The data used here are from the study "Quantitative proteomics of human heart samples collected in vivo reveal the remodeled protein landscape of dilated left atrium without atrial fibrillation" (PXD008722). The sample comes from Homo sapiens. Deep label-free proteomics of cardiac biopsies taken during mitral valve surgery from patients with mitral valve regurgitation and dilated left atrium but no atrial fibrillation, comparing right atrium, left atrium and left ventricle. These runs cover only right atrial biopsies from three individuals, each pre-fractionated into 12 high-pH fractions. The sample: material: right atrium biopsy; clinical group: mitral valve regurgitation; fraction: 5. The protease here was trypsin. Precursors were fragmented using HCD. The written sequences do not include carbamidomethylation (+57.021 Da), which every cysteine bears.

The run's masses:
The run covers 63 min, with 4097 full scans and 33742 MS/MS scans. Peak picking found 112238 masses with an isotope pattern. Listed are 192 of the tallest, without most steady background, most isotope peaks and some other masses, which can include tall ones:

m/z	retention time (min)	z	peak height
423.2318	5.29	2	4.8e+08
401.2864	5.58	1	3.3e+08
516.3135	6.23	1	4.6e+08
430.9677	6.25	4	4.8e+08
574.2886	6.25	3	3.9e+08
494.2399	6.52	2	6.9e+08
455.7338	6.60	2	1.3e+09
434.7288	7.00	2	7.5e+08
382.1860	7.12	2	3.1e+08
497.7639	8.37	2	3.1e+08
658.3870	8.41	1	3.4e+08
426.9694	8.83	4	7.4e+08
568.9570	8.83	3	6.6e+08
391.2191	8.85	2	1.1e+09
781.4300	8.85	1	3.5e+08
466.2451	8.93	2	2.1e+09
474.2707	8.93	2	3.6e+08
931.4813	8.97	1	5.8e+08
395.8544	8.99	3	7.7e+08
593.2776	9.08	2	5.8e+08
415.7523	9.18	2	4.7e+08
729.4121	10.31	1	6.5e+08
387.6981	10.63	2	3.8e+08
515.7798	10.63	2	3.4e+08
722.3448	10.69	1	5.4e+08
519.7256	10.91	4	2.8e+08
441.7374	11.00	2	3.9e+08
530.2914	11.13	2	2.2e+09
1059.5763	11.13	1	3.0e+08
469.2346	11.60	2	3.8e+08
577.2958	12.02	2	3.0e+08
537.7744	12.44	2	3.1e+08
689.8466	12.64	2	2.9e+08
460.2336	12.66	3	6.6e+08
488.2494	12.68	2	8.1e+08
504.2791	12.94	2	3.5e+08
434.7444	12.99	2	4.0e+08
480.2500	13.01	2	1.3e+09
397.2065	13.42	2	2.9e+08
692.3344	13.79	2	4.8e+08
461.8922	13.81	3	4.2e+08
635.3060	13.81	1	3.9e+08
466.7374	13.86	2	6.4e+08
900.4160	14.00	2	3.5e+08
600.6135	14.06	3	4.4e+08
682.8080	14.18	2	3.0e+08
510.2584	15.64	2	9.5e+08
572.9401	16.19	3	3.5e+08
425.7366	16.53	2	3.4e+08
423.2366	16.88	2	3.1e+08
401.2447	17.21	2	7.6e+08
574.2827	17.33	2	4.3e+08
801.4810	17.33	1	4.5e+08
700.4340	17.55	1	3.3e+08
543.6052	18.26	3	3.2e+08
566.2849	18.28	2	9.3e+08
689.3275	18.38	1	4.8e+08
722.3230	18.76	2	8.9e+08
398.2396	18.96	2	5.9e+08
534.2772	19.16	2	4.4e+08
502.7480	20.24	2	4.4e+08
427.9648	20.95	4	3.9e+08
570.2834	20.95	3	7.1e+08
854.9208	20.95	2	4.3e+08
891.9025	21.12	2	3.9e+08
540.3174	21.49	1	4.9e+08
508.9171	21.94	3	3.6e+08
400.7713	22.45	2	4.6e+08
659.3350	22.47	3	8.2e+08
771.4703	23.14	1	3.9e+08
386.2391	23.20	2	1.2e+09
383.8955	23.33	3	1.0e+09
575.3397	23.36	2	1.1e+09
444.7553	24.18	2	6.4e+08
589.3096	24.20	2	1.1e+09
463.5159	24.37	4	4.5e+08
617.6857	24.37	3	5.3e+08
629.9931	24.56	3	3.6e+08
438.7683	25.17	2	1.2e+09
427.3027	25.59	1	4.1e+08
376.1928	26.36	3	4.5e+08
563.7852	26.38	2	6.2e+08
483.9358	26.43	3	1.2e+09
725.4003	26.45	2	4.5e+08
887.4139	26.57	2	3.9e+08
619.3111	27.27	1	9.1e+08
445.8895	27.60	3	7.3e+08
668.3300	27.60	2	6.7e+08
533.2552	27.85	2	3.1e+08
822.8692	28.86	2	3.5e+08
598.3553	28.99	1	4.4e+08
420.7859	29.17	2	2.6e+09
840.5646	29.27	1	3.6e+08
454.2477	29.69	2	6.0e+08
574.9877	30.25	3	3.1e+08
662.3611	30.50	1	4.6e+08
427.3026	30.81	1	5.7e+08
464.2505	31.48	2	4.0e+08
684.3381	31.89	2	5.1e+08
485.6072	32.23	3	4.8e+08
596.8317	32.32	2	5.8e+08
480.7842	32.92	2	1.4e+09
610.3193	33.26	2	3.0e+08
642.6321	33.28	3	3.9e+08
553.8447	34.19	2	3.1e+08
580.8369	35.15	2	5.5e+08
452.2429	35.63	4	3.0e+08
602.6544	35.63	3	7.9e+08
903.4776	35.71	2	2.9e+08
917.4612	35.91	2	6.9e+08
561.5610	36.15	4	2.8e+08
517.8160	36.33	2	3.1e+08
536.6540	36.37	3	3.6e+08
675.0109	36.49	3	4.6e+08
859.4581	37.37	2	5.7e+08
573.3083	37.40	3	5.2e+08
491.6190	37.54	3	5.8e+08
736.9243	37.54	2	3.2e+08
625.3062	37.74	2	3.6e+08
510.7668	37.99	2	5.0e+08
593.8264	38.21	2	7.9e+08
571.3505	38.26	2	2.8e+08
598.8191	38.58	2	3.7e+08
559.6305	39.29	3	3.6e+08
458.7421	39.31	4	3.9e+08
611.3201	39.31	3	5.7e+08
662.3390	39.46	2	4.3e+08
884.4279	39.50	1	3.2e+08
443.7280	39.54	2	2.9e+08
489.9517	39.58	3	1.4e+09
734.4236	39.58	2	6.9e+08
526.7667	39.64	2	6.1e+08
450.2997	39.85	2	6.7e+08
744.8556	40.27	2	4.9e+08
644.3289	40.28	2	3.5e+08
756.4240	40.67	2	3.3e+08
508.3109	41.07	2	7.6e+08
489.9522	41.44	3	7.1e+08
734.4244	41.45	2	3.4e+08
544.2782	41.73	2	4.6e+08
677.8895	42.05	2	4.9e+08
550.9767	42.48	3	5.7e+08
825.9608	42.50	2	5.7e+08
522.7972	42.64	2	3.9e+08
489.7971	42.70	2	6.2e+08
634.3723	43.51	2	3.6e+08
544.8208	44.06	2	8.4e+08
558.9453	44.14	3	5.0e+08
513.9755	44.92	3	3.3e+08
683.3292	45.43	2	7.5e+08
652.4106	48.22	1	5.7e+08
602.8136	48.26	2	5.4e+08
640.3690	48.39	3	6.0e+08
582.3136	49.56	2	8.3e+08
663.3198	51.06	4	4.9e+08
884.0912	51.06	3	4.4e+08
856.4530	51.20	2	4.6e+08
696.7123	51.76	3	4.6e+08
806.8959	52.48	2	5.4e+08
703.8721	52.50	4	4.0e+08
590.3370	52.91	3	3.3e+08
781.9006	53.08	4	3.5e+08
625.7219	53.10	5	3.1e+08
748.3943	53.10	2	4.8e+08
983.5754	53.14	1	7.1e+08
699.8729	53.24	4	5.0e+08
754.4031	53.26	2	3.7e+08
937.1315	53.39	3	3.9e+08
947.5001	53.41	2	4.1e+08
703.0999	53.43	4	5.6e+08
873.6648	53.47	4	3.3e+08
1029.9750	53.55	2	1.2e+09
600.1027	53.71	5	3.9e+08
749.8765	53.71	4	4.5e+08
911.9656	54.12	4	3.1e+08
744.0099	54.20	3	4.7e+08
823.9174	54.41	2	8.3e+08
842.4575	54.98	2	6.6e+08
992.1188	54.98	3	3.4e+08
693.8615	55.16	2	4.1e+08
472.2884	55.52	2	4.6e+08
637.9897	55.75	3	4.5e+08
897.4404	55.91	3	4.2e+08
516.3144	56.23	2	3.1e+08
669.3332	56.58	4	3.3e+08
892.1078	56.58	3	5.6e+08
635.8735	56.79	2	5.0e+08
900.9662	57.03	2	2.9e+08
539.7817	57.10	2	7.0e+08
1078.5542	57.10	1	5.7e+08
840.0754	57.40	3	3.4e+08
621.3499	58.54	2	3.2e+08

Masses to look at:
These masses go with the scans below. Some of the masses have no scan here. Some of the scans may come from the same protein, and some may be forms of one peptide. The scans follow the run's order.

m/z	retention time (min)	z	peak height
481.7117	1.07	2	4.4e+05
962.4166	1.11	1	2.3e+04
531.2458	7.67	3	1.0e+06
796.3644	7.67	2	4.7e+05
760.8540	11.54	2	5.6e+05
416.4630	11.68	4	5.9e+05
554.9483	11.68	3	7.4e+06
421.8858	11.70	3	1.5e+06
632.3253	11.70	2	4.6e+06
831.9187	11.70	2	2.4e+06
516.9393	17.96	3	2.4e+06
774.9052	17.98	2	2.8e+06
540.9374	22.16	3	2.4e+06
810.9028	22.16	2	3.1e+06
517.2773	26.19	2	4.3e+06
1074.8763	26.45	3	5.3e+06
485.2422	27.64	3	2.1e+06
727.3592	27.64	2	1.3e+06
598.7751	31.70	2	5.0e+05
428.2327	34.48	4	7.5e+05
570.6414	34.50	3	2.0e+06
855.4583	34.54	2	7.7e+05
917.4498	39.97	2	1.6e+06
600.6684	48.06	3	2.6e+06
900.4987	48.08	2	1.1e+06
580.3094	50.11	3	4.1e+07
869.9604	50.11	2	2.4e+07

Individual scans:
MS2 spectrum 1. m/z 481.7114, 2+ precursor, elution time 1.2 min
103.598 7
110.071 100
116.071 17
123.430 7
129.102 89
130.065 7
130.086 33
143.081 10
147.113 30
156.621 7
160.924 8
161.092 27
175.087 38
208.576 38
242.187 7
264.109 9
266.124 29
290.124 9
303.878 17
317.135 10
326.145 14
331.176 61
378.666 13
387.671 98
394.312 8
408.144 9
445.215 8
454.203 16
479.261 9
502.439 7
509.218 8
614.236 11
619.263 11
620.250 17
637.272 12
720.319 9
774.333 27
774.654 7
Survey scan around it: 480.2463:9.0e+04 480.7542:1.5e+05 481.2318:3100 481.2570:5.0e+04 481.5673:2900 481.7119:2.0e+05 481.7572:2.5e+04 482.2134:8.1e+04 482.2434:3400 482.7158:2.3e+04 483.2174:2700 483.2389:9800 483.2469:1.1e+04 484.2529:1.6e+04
Plausible peptides:
1. STHQCW(+15.99)K | fairly high, 90%
Protein: Inorganic pyrophosphatase 2, mitochondrial (PPA2, Q9H2U2)
Identified fragments: {"imm. H": 110.071, "y1-H2O": 129.102, "y1-NH3": 130.086, "y1": 147.113, "a2": 161.092, "HQ internal": 266.124, "b3": 326.145, "y2-H2O": 331.176, "y5^2+": 387.671, "b4": 454.203, "y3": 509.218, "b5": 614.236, "y4-H2O": 619.263, "y4-NH3": 620.250, "y4": 637.272, "y5": 774.333}

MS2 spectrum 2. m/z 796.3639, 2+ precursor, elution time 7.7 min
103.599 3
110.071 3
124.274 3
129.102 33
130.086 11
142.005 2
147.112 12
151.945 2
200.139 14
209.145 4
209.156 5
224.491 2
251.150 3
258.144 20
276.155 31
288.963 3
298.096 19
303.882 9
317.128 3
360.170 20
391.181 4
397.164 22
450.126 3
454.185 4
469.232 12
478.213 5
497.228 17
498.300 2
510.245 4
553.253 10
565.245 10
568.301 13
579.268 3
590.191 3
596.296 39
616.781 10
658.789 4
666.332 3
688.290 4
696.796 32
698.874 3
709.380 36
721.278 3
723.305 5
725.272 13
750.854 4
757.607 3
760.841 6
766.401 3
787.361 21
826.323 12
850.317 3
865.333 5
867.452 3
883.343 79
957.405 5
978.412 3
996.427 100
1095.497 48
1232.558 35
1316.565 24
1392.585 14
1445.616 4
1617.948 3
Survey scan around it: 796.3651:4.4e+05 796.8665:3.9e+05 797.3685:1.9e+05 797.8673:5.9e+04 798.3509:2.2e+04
Plausible peptides:
1. AKCHVIGTCSSDEK | high, 99%
Protein: Prostaglandin reductase 3 (PTGR3, Q8N4Q0)
Identified fragments: {"imm. H": 110.071, "y1-H2O": 129.102, "y1-NH3": 130.086, "y1": 147.112, "b2": 200.139, "y2-H2O": 258.144, "y2": 276.155, "CH internal": 298.096, "b3": 360.170, "y3": 391.181, "CHV internal": 397.164, "CSSD internal": 450.126, "a4": 469.232, "y4": 478.213, "b4": 497.228, "CHVI internal": 510.245, "y5": 565.245, "a5": 568.301, "b5-NH3": 579.268, "b5": 596.296, "y11^2+": 616.781, "b12^2+": 658.789, "y12-NH3^2+": 688.290, "y12^2+": 696.796, "b6": 709.380, "b13^2+": 723.305, "y6": 725.272, "y13^2+": 760.841, "b7": 766.401, "p-H2O^2+": 787.361, "y7": 826.323, "y8-H2O": 865.333, "b8": 867.452, "y8": 883.343, "y9-H2O": 978.412, "y9": 996.427, "y10": 1095.497, "y11": 1232.558, "b12": 1316.565, "y12": 1392.585, "b13": 1445.616}

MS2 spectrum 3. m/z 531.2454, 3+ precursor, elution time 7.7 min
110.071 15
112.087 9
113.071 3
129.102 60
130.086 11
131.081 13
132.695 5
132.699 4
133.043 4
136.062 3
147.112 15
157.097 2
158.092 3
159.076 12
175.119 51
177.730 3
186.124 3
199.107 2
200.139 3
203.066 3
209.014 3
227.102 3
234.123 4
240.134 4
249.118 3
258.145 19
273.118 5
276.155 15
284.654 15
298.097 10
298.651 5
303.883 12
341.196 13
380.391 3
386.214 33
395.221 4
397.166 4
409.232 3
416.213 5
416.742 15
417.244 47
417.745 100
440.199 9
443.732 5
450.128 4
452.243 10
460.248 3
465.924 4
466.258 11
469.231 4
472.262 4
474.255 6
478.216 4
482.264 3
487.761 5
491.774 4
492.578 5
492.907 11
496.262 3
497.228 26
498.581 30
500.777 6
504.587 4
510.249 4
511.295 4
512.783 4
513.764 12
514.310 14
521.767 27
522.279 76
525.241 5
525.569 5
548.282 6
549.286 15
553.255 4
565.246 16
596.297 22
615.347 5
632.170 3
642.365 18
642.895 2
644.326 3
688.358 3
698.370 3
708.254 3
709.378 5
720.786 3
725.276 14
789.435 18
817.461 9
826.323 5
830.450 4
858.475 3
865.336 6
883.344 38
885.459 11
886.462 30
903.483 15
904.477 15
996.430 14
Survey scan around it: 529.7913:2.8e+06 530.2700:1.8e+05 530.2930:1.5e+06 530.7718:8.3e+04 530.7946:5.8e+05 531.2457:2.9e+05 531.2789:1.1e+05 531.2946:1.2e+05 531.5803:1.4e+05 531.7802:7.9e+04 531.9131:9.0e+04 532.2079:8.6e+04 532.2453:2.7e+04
Same neutral mass as scan 2, in a different charge state and at about the same time. Recurring here: scan 2's y1, y2, y4, y5, y6, y7, y8 and y9.
Plausible peptides:
1. AKCHVIGTCSSDEK | high, 99%
Protein: Prostaglandin reductase 3 (PTGR3, Q8N4Q0)
Identified fragments: {"imm. H": 110.071, "y1-H2O": 129.102, "y1-NH3": 130.086, "imm. C(cam)": 133.043, "y1": 147.112, "b2": 200.139, "b4^2+": 249.118, "y2-H2O": 258.145, "y2": 276.155, "b5^2+": 298.651, "CHV internal": 397.166, "CSSD internal": 450.128, "a4": 469.231, "y4": 478.216, "b4": 497.228, "CHVI internal": 510.249, "p-H2O^3+": 525.241, "p-NH3^3+": 525.569, "y5": 565.246, "b5": 596.297, "y6-NH3": 708.254, "b6": 709.378, "y6": 725.276, "y7": 826.323, "y8-H2O": 865.336, "y8": 883.344, "y9": 996.430}

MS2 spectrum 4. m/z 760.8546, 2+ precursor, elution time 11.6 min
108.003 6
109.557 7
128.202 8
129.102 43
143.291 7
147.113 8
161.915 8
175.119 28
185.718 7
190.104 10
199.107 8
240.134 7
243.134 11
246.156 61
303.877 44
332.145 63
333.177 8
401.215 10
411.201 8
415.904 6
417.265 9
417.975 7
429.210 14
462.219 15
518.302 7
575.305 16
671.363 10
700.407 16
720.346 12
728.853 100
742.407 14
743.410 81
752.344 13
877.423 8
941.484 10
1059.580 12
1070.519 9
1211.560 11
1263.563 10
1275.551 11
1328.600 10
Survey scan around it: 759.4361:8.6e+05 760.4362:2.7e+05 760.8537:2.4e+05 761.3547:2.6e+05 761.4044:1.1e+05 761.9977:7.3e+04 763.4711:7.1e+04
Plausible peptides:
1. KEEEQQM(+15.99)LQDAR | fairly high, 90%
Protein: Protein phosphatase 1 regulatory subunit 12B (PPP1R12B, O60237)
Identified fragments: {"y1": 175.119, "b2-H2O": 240.134, "y2": 246.156, "p-CH4SO^2+": 728.853, "p-NH3^2+": 752.344, "y7": 877.423, "y8-CH4SO": 941.484, "y9-CH4SO": 1070.519, "b10-CH4SO": 1211.560, "y10": 1263.563, "b10": 1275.551, "y11-CH4SO": 1328.600}

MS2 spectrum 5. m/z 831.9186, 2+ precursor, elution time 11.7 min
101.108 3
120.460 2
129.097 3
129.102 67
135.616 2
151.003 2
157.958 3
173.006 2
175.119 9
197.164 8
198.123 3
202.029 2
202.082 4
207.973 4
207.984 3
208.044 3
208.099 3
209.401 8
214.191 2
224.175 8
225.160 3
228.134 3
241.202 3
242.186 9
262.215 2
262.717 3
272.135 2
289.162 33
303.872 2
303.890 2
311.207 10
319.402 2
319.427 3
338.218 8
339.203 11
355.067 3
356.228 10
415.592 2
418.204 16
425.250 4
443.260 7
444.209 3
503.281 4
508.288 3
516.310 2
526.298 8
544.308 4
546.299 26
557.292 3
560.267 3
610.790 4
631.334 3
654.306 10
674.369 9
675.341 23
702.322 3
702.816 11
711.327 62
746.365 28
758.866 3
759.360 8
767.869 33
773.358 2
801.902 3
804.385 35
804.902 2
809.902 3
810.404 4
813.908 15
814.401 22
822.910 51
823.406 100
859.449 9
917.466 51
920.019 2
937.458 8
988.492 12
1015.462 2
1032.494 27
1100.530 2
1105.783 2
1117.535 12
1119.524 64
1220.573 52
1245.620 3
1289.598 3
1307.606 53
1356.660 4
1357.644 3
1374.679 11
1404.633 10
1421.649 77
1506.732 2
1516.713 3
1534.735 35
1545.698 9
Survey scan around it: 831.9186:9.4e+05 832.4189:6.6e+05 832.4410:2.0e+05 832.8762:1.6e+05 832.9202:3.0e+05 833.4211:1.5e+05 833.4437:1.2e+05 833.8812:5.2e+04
Plausible peptides:
1. KLNSTSDIEEKENR | high, 99%
Protein: Protein phosphatase 1 regulatory subunit 12B (PPP1R12B, O60237)
Identified fragments: {"a1": 101.108, "y1": 175.119, "NS internal": 202.082, "a2": 214.191, "b2-H2O": 224.175, "b2-NH3": 225.160, "LN internal": 228.134, "b2": 242.186, "y2-NH3": 272.135, "y2": 289.162, "b3-H2O": 338.218, "b3-NH3": 339.203, "b3": 356.228, "y3": 418.204, "b4-H2O": 425.250, "b4": 443.260, "a5": 516.310, "b5-H2O": 526.298, "b5": 544.308, "y4": 546.299, "y9^2+": 560.267, "y10^2+": 610.790, "b6": 631.334, "y11^2+": 654.306, "y5": 675.341, "y12-H2O^2+": 702.322, "y12-NH3^2+": 702.816, "y12^2+": 711.327, "b7": 746.365, "y13-H2O^2+": 758.866, "y13-NH3^2+": 759.360, "y13^2+": 767.869, "y6": 804.385, "p-H2O^2+": 822.910, "p-NH3^2+": 823.406, "b8": 859.449, "y7": 917.466, "b9": 988.492, "y8-NH3": 1015.462, "y8": 1032.494, "b10": 1117.535, "y9": 1119.524, "y10": 1220.573, "b11": 1245.620, "y11-H2O": 1289.598, "y11": 1307.606, "b12-H2O": 1356.660, "b12-NH3": 1357.644, "b12": 1374.679, "y12-NH3": 1404.633, "y12": 1421.649, "y13-H2O": 1516.713, "y13": 1534.735}

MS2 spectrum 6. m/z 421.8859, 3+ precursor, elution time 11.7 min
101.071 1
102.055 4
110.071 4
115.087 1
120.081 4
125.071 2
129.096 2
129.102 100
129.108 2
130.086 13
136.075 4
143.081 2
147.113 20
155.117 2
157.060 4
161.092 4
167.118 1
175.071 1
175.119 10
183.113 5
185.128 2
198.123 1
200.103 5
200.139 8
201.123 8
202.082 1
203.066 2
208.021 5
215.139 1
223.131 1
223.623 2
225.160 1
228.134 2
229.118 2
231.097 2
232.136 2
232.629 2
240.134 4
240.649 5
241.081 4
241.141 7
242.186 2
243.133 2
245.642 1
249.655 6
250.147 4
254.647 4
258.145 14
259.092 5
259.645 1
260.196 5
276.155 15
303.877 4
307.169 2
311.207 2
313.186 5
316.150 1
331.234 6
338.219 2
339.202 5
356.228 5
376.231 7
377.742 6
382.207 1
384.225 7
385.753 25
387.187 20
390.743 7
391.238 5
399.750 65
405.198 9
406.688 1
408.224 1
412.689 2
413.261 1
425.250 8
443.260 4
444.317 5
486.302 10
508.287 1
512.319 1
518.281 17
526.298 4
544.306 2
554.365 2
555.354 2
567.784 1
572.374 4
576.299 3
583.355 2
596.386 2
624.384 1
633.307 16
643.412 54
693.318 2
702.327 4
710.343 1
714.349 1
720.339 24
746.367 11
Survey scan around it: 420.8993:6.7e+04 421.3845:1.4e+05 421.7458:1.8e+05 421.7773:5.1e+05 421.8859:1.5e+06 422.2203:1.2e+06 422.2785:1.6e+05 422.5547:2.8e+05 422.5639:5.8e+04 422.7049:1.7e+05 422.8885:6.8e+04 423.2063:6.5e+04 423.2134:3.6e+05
Against scan 5, this peptide measures about 399.19 Da lighter. Shared peaks include that scan's b2, b3, b4, b5 and b7. Moved by the same mass: scan 5's y4 to 147.113 (y1 here), y5 to 276.155 (y2 here), y6 to 405.198 (y3 here), y7 to 518.281 (y4 here), y8 to 633.307 (y5 here).
Plausible peptides:
1. KLNSTSDIEEK | high, 99%
Protein: Protein phosphatase 1 regulatory subunit 12B (PPP1R12B, O60237)
Identified fragments: {"imm. E": 102.055, "y1-H2O": 129.102, "y1-NH3": 130.086, "y1": 147.113, "b2-NH3": 225.160, "b2": 242.186, "y2-H2O": 258.145, "y4^2+": 259.645, "y2": 276.155, "b6-H2O^2+": 307.169, "SDI internal": 316.150, "b3-H2O": 338.219, "b3-NH3": 339.202, "b3": 356.228, "y3-H2O": 387.187, "y3": 405.198, "b4-H2O": 425.250, "b4": 443.260, "y4": 518.281, "b5-H2O": 526.298, "b5": 544.306, "y5": 633.307, "y6-H2O": 702.327, "y6": 720.339, "b7": 746.367}

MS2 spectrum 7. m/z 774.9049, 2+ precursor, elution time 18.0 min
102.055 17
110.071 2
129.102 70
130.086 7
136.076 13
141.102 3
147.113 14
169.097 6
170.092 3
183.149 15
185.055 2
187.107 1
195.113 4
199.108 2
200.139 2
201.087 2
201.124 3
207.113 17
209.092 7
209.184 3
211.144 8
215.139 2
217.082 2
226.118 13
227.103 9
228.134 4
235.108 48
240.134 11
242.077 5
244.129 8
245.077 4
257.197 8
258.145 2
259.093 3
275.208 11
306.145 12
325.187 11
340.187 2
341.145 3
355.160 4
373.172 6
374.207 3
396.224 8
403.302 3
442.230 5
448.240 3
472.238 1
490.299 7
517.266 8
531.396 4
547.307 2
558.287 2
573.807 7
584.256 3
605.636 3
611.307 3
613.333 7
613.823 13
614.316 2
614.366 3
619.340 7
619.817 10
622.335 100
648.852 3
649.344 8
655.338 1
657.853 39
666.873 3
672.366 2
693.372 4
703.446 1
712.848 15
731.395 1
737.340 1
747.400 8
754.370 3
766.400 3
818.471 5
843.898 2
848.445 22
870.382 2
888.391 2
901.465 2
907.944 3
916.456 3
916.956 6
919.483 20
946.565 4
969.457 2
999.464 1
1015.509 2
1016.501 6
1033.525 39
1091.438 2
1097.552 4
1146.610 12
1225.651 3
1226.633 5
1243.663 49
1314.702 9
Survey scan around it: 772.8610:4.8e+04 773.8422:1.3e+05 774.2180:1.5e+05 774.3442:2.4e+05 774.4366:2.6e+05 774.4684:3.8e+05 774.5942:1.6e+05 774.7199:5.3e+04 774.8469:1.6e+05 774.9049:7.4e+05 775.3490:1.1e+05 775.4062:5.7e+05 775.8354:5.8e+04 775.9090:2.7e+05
Plausible peptides:
1. YAAPLNATQESQKK | high, 99%
Protein: Cardiomyopathy-associated protein 5 (CMYA5, Q8N3K9)
Identified fragments: {"imm. E": 102.055, "y1-H2O": 129.102, "y1-NH3": 130.086, "imm. Y": 136.076, "AP-CO internal": 141.102, "y1": 147.113, "AP internal": 169.097, "PL-CO internal": 183.149, "LN-CO internal": 200.139, "a2": 207.113, "PL internal": 211.144, "ES internal": 217.082, "LN internal": 228.134, "b2": 235.108, "AAP internal": 240.134, "y2-H2O": 257.197, "y2": 275.208, "b3": 306.145, "PLN internal": 325.187, "APLN internal": 396.224, "y4": 490.299, "y9^2+": 517.266, "y10^2+": 573.807, "y11-H2O^2+": 613.333, "y11-NH3^2+": 613.823, "y5": 619.340, "y11^2+": 622.335, "y12-H2O^2+": 648.852, "y12-NH3^2+": 649.344, "y12^2+": 657.853, "y13^2+": 693.372, "y6": 747.400, "y7": 848.445, "y8-H2O": 901.465, "y8": 919.483, "y9-H2O": 1015.509, "y9-NH3": 1016.501, "y9": 1033.525, "y10": 1146.610, "y11-H2O": 1225.651, "y11-NH3": 1226.633, "y11": 1243.663, "y12": 1314.702}

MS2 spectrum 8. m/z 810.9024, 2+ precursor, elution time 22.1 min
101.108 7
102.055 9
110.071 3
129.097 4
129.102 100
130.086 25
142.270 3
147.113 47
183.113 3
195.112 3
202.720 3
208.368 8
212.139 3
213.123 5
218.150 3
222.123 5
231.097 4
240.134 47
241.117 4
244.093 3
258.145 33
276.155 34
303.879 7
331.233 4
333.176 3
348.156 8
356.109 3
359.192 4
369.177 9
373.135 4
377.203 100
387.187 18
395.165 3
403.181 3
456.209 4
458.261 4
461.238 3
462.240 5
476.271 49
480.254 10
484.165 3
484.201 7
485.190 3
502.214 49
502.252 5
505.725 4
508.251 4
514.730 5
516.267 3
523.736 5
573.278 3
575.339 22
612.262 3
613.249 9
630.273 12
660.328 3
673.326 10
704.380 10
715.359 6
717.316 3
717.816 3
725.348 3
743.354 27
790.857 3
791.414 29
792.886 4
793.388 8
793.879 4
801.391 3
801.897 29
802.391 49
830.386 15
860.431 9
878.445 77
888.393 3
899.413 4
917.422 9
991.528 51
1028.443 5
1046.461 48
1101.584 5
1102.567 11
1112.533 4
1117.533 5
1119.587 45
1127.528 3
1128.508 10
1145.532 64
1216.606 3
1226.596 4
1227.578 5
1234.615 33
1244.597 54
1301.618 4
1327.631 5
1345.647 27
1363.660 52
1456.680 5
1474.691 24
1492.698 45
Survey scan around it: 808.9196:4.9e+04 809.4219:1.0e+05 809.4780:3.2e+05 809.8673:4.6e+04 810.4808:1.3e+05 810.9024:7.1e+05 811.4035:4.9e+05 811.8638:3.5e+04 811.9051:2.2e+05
Plausible peptides:
1. KEEDQLSSEVVTEK | high, 99%
Protein: Cardiomyopathy-associated protein 5 (CMYA5, Q8N3K9)
Identified fragments: {"a1": 101.108, "imm. E": 102.055, "y1-H2O": 129.102, "y1-NH3": 130.086, "y1": 147.113, "TE internal": 231.097, "b2-H2O": 240.134, "b2-NH3": 241.117, "DQ internal": 244.093, "b2": 258.145, "y2": 276.155, "a3": 359.192, "b3-H2O": 369.177, "EDQ internal": 373.135, "y3": 377.203, "b3": 387.187, "SSEV internal": 403.181, "y4-H2O": 458.261, "y4": 476.271, "b4-H2O": 484.201, "b4-NH3": 485.190, "b4": 502.214, "b9-H2O^2+": 514.730, "b9^2+": 523.736, "y5": 575.339, "b5-H2O": 612.262, "b5-NH3": 613.249, "b5": 630.273, "b12^2+": 673.326, "y6": 704.380, "a6": 715.359, "b6-H2O": 725.348, "b6": 743.354, "y7": 791.414, "p-H2O^2+": 801.897, "p-NH3^2+": 802.391, "b7": 830.386, "y8-H2O": 860.431, "y8": 878.445, "b8-H2O": 899.413, "b8": 917.422, "y9": 991.528, "b9-H2O": 1028.443, "b9": 1046.461, "y10-H2O": 1101.584, "y10-NH3": 1102.567, "a10": 1117.533, "y10": 1119.587, "b10-H2O": 1127.528, "b10-NH3": 1128.508, "b10": 1145.532, "y11-H2O": 1216.606, "b11-H2O": 1226.596, "b11-NH3": 1227.578, "y11": 1234.615, "b11": 1244.597, "b12-H2O": 1327.631, "b12": 1345.647, "y12": 1363.660, "b13-H2O": 1456.680, "b13": 1474.691, "y13": 1492.698}

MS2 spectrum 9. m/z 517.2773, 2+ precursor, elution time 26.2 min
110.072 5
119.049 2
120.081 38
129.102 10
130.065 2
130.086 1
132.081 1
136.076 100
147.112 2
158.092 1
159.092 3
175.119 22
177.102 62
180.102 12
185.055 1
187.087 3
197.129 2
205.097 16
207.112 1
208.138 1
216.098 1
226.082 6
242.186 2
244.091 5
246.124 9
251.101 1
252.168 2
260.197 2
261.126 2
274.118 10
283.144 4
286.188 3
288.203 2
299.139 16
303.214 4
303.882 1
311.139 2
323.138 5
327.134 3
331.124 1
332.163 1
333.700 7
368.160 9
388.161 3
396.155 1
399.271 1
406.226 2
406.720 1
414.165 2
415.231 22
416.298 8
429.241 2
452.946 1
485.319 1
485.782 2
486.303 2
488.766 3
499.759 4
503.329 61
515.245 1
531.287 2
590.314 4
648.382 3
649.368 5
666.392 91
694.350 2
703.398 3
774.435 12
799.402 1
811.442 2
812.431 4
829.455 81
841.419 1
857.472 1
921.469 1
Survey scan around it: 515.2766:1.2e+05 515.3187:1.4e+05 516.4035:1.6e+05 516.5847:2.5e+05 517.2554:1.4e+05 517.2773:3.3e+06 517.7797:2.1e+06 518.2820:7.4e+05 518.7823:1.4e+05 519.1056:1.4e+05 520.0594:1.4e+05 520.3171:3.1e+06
Plausible peptides:
1. GFYYSLKR | high, 99%
Protein: Microfibril-associated glycoprotein 4 (MFAP4, P55083)
Identified fragments: {"imm. F": 120.081, "imm. Y": 136.076, "y1-NH3": 158.092, "y1": 175.119, "a2": 177.102, "b2-H2O": 187.087, "b2": 205.097, "LK internal": 242.186, "YS internal": 251.101, "y4^2+": 252.168, "FY-CO internal": 283.144, "y2-NH3": 286.188, "YY-CO internal": 299.139, "y2": 303.214, "FY internal": 311.139, "YY internal": 327.134, "y5^2+": 333.700, "b3": 368.160, "YYS-H2O internal": 396.155, "y3-NH3": 399.271, "y6-H2O^2+": 406.226, "y6-NH3^2+": 406.720, "YYS internal": 414.165, "y6^2+": 415.231, "y3": 416.298, "y4-H2O": 485.319, "y4-NH3": 486.303, "y7^2+": 488.766, "y4": 503.329, "y5-H2O": 648.382, "y5-NH3": 649.368, "y5": 666.392, "y6-H2O": 811.442, "y6-NH3": 812.431, "y6": 829.455, "b7-H2O": 841.419}

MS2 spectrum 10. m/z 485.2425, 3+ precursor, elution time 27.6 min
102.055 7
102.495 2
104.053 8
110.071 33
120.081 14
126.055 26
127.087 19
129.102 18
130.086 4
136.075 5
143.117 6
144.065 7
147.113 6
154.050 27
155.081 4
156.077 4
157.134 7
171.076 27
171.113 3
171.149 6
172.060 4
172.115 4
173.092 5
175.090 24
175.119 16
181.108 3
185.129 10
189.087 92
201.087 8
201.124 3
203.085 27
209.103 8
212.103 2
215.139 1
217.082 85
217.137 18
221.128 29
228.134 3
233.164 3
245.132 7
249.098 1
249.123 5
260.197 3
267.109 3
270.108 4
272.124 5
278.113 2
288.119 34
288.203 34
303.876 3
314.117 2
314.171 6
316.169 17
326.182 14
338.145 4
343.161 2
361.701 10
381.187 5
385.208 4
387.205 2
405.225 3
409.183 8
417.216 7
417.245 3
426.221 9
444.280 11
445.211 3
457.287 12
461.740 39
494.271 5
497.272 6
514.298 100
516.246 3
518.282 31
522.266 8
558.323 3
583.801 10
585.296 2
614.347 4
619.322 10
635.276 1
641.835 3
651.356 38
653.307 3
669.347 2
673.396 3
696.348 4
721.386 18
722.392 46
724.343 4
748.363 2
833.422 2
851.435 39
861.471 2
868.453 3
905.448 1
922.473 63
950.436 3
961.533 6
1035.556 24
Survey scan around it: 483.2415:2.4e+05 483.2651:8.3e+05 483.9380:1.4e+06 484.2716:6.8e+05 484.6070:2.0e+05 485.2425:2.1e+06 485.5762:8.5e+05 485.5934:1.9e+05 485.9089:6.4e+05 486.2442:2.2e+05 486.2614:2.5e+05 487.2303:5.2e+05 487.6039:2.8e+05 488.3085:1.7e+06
Plausible peptides:
1. SEAMLAEAHPEIR | high, 99%
Protein: Cardiomyopathy-associated protein 5 (CMYA5, Q8N3K9)
Identified fragments: {"imm. E": 102.055, "imm. M": 104.053, "imm. H": 110.071, "LA-CO internal": 157.134, "EA-CO internal": 173.092, "AM-CO internal": 175.090, "y1": 175.119, "AH-CO internal": 181.108, "LA internal": 185.129, "a2": 189.087, "EA internal": 201.087, "AM internal": 203.085, "AH internal": 209.103, "b2": 217.082, "ML-CO internal": 217.137, "ML internal": 245.132, "b3-H2O": 270.108, "AEA internal": 272.124, "b3": 288.119, "y2": 288.203, "LAE internal": 314.171, "AML internal": 316.169, "y5^2+": 326.182, "EAH internal": 338.145, "y6^2+": 361.701, "LAEA internal": 385.208, "AMLA internal": 387.205, "AEAH internal": 409.183, "y7-H2O^2+": 417.216, "y3": 417.245, "y7^2+": 426.221, "EAML internal": 445.211, "y8^2+": 461.740, "y4-NH3": 497.272, "y4": 514.298, "y9^2+": 518.282, "y10^2+": 583.801, "y11^2+": 619.322, "y5": 651.356, "y6": 722.392, "y7-H2O": 833.422, "y7": 851.435, "y8-NH3": 905.448, "y8": 922.473, "y9": 1035.556}

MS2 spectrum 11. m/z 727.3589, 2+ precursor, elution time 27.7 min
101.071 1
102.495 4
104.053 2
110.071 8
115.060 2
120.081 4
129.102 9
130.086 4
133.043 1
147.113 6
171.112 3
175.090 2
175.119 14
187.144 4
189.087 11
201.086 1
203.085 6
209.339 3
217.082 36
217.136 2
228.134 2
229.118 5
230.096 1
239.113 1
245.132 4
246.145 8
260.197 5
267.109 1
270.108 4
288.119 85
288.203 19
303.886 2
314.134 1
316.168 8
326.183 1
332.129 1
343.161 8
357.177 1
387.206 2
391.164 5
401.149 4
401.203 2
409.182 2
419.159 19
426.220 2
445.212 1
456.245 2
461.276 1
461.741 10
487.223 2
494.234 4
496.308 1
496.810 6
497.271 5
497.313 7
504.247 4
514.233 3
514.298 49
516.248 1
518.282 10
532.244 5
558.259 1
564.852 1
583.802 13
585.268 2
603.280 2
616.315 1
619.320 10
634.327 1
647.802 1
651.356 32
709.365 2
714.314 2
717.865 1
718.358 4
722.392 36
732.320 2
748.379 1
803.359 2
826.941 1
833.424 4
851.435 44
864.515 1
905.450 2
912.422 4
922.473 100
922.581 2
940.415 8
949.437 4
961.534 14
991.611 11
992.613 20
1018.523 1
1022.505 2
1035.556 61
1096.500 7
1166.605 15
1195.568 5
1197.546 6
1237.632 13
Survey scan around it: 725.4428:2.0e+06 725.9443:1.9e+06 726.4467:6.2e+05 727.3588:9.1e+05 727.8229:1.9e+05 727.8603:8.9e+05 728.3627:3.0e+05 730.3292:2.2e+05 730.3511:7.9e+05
The same neutral mass as scan 10, in a different charge state and at about the same time. Shared peaks include scan 10's y7, y7^2+, y8, y8^2+, y9, y9^2+, y10^2+ and y11^2+.
Plausible peptides:
1. SEAMLAEAHPEIR | high, 99%
Protein: Cardiomyopathy-associated protein 5 (CMYA5, Q8N3K9)
Identified fragments: {"imm. M": 104.053, "imm. H": 110.071, "AM-CO internal": 175.090, "y1": 175.119, "a2": 189.087, "EA internal": 201.086, "AM internal": 203.085, "b2": 217.082, "ML-CO internal": 217.136, "ML internal": 245.132, "b3-H2O": 270.108, "b3": 288.119, "y2": 288.203, "AML internal": 316.168, "EAM internal": 332.129, "AMLA internal": 387.206, "a4": 391.164, "b4-H2O": 401.149, "AEAH internal": 409.182, "b4": 419.159, "y7^2+": 426.220, "EAML internal": 445.212, "y8^2+": 461.741, "y4-NH3": 497.271, "a5": 504.247, "b5-H2O": 514.233, "y4": 514.298, "y9^2+": 518.282, "b5": 532.244, "y10^2+": 583.802, "b6-H2O": 585.268, "b6": 603.280, "y11^2+": 619.320, "y5-NH3": 634.327, "y5": 651.356, "b7-H2O": 714.314, "p-H2O^2+": 718.358, "y6": 722.392, "b7": 732.320, "b8": 803.359, "y7-H2O": 833.424, "y7": 851.435, "y8-NH3": 905.450, "a9": 912.422, "y8": 922.473, "b9": 940.415, "y9-NH3": 1018.523, "y9": 1035.556, "y10": 1166.605, "y11": 1237.632}

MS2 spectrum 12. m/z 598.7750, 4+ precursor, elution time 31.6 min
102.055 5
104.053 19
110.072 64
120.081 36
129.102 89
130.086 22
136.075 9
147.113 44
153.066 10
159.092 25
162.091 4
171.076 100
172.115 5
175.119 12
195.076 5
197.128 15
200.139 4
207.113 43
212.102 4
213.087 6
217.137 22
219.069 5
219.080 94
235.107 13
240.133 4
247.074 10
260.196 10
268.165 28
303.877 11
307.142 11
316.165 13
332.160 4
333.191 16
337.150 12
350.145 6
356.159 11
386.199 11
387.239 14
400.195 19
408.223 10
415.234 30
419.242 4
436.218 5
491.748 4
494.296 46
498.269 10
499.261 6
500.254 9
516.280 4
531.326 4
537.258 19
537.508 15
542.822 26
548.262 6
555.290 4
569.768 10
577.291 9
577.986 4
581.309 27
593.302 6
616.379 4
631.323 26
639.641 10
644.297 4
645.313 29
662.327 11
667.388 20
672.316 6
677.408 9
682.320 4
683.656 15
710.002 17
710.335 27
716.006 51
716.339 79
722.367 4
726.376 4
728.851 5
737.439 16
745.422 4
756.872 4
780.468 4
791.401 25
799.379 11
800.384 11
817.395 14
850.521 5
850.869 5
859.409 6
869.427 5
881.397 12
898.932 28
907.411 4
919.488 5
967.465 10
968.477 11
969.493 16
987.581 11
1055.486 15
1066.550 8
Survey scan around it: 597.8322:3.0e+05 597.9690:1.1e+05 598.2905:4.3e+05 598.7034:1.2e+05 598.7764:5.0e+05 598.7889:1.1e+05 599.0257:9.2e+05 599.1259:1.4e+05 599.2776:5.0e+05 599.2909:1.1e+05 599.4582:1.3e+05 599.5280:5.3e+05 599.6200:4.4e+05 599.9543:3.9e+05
Plausible peptides:
1. DMPDHSEEKEQFKESELWK | high, 99%
Protein: Cardiomyopathy-associated protein 5 (CMYA5, Q8N3K9)
Identified fragments: {"imm. E": 102.055, "imm. M": 104.053, "imm. H": 110.072, "imm. F": 120.081, "y1-H2O": 129.102, "y1-NH3": 130.086, "y1": 147.113, "imm. W": 159.092, "a2": 219.080, "b2": 247.074, "y2-NH3": 316.165, "y2": 333.191, "PDH internal": 350.145, "y17^4+": 537.258, "y17^4+ M+1": 537.508, "y15^3+": 645.313, "y10^2+": 662.327, "y16^3+": 683.656, "y17^3+": 716.006, "y17^3+ M+1": 716.339, "y11^2+": 726.376, "y6": 791.401, "y14^2+": 898.932, "y7": 919.488, "y15^2+": 967.465, "y8": 1066.550}

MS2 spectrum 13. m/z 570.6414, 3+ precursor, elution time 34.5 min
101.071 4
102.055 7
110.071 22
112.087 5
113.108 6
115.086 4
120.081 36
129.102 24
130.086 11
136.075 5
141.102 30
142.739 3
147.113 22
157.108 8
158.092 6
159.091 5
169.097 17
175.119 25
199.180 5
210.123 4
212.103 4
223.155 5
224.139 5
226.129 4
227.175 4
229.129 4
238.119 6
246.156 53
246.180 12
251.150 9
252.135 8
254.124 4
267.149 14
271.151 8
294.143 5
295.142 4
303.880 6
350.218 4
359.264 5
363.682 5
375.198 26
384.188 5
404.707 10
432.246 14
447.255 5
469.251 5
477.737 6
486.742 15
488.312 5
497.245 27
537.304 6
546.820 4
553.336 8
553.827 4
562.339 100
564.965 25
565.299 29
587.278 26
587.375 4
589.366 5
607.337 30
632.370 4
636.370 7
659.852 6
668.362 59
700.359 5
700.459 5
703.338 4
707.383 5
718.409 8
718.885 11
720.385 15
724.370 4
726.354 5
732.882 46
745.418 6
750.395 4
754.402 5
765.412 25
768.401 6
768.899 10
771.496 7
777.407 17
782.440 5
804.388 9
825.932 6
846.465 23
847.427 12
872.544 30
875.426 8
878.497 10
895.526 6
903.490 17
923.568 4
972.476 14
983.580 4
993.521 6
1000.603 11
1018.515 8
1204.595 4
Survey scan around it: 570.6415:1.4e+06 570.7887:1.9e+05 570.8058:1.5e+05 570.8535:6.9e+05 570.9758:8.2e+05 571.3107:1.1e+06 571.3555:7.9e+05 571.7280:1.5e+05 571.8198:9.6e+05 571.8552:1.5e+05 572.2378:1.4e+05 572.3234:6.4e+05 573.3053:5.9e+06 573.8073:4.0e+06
Plausible peptides:
1. RNPEPLRFLPDEAR | high, 99%
Protein: NADH dehydrogenase [ubiquinone] 1 subunit C2 (NDUFC2, O95298) (or a close relative)
Identified fragments: {"imm. E": 102.055, "imm. R-NH3": 112.087, "imm. F": 120.081, "y1-H2O": 157.108, "y1-NH3": 158.092, "y1": 175.119, "NP internal": 212.103, "y2-NH3": 229.129, "y2": 246.156, "b2-NH3": 254.124, "b2": 271.151, "y5^2+": 294.143, "y3": 375.198, "b7^2+": 432.246, "a4": 469.251, "b4": 497.245, "p-NH3^3+": 564.965, "p-NH3^3+ M+1": 565.299, "y5": 587.278, "y10^2+": 607.337, "b11-NH3^2+": 659.852, "b11^2+": 668.362, "y6": 700.359, "b6": 707.383, "y12^2+": 720.385, "b12-NH3^2+": 724.370, "b12^2+": 732.882, "b13^2+": 768.401, "y13-NH3^2+": 768.899, "y13^2+": 777.407, "b7-NH3": 846.465, "y7": 847.427, "b8-NH3": 993.521}

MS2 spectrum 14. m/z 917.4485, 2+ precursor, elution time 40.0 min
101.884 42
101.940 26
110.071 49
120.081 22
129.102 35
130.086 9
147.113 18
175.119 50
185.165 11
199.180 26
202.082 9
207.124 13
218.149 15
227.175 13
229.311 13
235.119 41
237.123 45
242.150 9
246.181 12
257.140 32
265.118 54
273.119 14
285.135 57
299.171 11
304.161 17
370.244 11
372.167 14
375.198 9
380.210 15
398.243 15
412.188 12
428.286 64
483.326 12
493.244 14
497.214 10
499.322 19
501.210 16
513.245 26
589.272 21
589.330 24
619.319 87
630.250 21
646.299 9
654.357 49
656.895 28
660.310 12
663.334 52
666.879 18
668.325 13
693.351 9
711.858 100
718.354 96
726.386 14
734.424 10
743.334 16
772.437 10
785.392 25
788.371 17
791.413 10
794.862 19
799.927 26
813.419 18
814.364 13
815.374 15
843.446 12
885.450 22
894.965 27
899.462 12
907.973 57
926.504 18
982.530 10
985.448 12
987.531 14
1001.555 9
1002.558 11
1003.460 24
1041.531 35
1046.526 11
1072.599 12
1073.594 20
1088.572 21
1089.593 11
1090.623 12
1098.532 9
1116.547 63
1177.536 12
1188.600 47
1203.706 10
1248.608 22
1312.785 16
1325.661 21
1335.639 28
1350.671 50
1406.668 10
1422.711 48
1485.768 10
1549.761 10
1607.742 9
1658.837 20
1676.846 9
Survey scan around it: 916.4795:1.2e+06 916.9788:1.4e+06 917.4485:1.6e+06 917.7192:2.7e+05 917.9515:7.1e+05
Plausible peptides:
1. HFLDFQGSAIPQAM(+15.99)QK | low, 40%
Protein: Prostaglandin reductase 3 (PTGR3, Q8N4Q0), if the peptide is right
Identified fragments: {"imm. H": 110.071, "imm. F": 120.081, "y1-H2O": 129.102, "y1-NH3": 130.086, "y1": 147.113, "a2": 257.140, "QGS internal": 273.119, "b2": 285.135, "b3-H2O": 380.210, "y4": 493.244, "b4": 513.245, "y6-CH4SO": 654.357, "b5": 660.310, "y6": 718.354, "b6": 788.371, "y8-NH3": 885.450, "y10-CH4SO": 982.530, "b9-H2O": 985.448, "b9": 1003.460, "y10": 1046.526, "b10-H2O": 1098.532, "b10": 1116.547, "y14-CH4SO": 1485.768, "y14": 1549.761}

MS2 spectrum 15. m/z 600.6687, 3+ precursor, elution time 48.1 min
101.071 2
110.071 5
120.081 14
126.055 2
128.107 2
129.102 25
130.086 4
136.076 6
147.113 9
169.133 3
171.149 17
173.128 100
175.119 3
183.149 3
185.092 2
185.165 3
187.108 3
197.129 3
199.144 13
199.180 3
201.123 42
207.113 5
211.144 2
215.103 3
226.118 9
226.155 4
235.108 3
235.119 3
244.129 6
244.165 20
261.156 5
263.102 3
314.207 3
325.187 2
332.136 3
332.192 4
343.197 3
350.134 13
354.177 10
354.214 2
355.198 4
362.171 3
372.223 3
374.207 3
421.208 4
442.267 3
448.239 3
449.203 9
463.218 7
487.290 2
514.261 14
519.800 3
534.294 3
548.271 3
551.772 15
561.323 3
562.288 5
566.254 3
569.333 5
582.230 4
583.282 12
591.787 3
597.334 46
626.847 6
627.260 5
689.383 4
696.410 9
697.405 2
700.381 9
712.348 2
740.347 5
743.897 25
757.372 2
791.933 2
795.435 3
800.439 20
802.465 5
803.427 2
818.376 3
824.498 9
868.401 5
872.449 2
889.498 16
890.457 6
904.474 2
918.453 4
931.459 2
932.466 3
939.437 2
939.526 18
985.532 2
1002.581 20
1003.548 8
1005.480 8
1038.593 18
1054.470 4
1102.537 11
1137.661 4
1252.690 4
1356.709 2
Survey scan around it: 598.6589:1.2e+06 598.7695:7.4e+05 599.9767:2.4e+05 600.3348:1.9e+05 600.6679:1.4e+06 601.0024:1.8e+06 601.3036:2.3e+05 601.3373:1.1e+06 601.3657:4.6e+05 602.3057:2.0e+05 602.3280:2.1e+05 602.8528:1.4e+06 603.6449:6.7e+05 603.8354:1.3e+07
Plausible peptides:
1. SLLSFDVVDKVPQQPK | high, 99%
Protein: Cardiomyopathy-associated protein 5 (CMYA5, Q8N3K9)
Identified fragments: {"imm. Q": 101.071, "imm. F": 120.081, "y1-H2O": 129.102, "y1-NH3": 130.086, "y1": 147.113, "VP-CO internal": 169.133, "a2": 173.128, "DV-CO internal": 187.108, "VP internal": 197.129, "b2": 201.123, "SF-CO internal": 207.113, "DV internal": 215.103, "PQ internal": 226.118, "y2-H2O": 226.155, "SF internal": 235.108, "DK internal": 244.129, "y2": 244.165, "FD internal": 263.102, "b3": 314.207, "VPQ internal": 325.187, "VDK internal": 343.197, "SFD internal": 350.134, "PQQ internal": 354.177, "y3-H2O": 354.214, "y3-NH3": 355.198, "FDV internal": 362.171, "y3": 372.223, "VVDK internal": 442.267, "SFDV internal": 449.203, "LSFD internal": 463.218, "y9^2+": 519.800, "y10^2+": 569.333, "y5": 597.334, "y11^2+": 626.847, "y6": 696.410, "y12^2+": 700.381, "y13^2+": 743.897, "y14-NH3^2+": 791.933, "y14^2+": 800.439, "y7": 824.498, "y8": 939.526, "y9": 1038.593, "y10": 1137.661, "y11": 1252.690}
Likely co-fragmented peptide: VVISLQLTAEK, charge 2, m/z 600.86; its peaks: b2 199.144, y4 448.239, y5 561.323, y6 689.383, y7 802.465, y8 889.498, y9 1002.581

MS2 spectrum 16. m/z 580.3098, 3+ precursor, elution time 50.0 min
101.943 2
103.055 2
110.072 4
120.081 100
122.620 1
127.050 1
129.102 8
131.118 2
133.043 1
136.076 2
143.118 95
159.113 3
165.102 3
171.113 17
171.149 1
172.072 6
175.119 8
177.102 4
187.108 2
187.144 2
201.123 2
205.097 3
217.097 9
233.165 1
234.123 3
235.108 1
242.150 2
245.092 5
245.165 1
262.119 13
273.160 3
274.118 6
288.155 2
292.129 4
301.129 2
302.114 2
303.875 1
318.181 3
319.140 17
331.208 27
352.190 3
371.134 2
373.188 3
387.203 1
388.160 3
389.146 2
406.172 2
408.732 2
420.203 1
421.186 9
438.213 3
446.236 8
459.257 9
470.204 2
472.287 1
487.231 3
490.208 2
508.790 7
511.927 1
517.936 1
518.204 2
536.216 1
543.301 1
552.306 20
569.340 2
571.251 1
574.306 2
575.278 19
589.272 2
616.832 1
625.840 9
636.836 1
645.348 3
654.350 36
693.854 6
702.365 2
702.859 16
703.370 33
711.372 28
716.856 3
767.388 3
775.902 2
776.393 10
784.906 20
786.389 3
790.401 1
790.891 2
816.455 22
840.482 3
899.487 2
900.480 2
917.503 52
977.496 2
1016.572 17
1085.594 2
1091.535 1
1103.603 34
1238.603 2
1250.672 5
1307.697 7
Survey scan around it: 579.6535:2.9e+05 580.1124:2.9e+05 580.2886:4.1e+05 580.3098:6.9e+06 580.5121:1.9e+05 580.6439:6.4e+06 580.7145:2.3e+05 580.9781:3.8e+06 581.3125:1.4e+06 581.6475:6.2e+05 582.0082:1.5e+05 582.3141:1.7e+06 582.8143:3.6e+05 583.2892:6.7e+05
Plausible peptides:
1. GIFNGFSVTLKEDGVR | high, 99%
Protein: Solute carrier family 25 member 3 (SLC25A3, Q00325)
Identified fragments: {"imm. F": 120.081, "a2": 143.118, "SV-CO internal": 159.113, "b2": 171.113, "NG internal": 172.072, "y1": 175.119, "GF-CO internal": 177.102, "SV internal": 187.108, "VT internal": 201.123, "GF internal": 205.097, "FS-H2O internal": 217.097, "FN-CO internal": 234.123, "FS internal": 235.108, "FN internal": 262.119, "GFS-H2O internal": 274.118, "SVT internal": 288.155, "GFS internal": 292.129, "b3": 318.181, "FNG internal": 319.140, "y3": 331.208, "y6^2+": 352.190, "NGFS internal": 406.172, "y7^2+": 408.732, "y4": 446.236, "y8^2+": 459.257, "y9^2+": 508.790, "y10-H2O^2+": 543.301, "y10^2+": 552.306, "p-H2O^3+": 574.306, "y5": 575.278, "y11-H2O^2+": 616.832, "y11^2+": 625.840, "y12-H2O^2+": 645.348, "y12^2+": 654.350, "y13-H2O^2+": 702.365, "y13-NH3^2+": 702.859, "y6": 703.370, "y13^2+": 711.372, "y14-H2O^2+": 775.902, "y14-NH3^2+": 776.393, "y14^2+": 784.906, "y7": 816.455, "y8-H2O": 899.487, "y8-NH3": 900.480, "y8": 917.503, "y9": 1016.572, "y10-H2O": 1085.594, "y10": 1103.603, "y11": 1250.672, "y12": 1307.697}

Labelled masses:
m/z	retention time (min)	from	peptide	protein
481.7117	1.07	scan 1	STHQCW(+15.99)K	PPA2
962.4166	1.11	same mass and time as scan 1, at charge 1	STHQCW(+15.99)K	PPA2
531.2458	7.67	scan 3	AKCHVIGTCSSDEK	PTGR3
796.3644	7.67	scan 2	AKCHVIGTCSSDEK	PTGR3
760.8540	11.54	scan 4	KEEEQQM(+15.99)LQDAR	PPP1R12B
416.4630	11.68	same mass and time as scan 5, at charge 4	KLNSTSDIEEKENR	PPP1R12B
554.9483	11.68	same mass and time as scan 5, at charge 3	KLNSTSDIEEKENR	PPP1R12B
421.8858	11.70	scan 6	KLNSTSDIEEK	PPP1R12B
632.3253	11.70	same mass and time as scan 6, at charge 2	KLNSTSDIEEK	PPP1R12B
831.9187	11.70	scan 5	KLNSTSDIEEKENR	PPP1R12B
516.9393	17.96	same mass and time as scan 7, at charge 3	YAAPLNATQESQKK	CMYA5
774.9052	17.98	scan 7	YAAPLNATQESQKK	CMYA5
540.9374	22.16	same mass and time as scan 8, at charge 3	KEEDQLSSEVVTEK	CMYA5
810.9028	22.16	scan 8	KEEDQLSSEVVTEK	CMYA5
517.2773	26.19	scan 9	GFYYSLKR	MFAP4
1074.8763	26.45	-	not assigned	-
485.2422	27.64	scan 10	SEAMLAEAHPEIR	CMYA5
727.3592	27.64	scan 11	SEAMLAEAHPEIR	CMYA5
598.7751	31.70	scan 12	DMPDHSEEKEQFKESELWK	CMYA5
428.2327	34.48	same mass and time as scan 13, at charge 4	RNPEPLRFLPDEAR	NDUFC2 (or a close relative)
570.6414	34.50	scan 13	RNPEPLRFLPDEAR	NDUFC2 (or a close relative)
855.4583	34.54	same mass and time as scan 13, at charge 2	RNPEPLRFLPDEAR	NDUFC2 (or a close relative)
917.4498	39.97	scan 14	HFLDFQGSAIPQAM(+15.99)QK (only a guess)	PTGR3, if the peptide is right
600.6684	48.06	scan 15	SLLSFDVVDKVPQQPK	CMYA5
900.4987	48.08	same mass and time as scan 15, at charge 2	SLLSFDVVDKVPQQPK	CMYA5
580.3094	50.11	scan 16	GIFNGFSVTLKEDGVR	SLC25A3
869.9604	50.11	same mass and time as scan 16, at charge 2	GIFNGFSVTLKEDGVR	SLC25A3

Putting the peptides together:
- Scans 4, 5 and 6: 3 peptides of Protein phosphatase 1 regulatory subunit 12B (PPP1R12B, O60237). These scans cover residues 189-200 and 501-514 of its 982 residues.
- Scans 7, 8, 10, 11, 12 and 15: 5 peptides of Cardiomyopathy-associated protein 5 (CMYA5, Q8N3K9). These scans cover residues 801-814, 2374-2389, 2598-2610, 2753-2771 and 3486-3499 of its 4069 residues.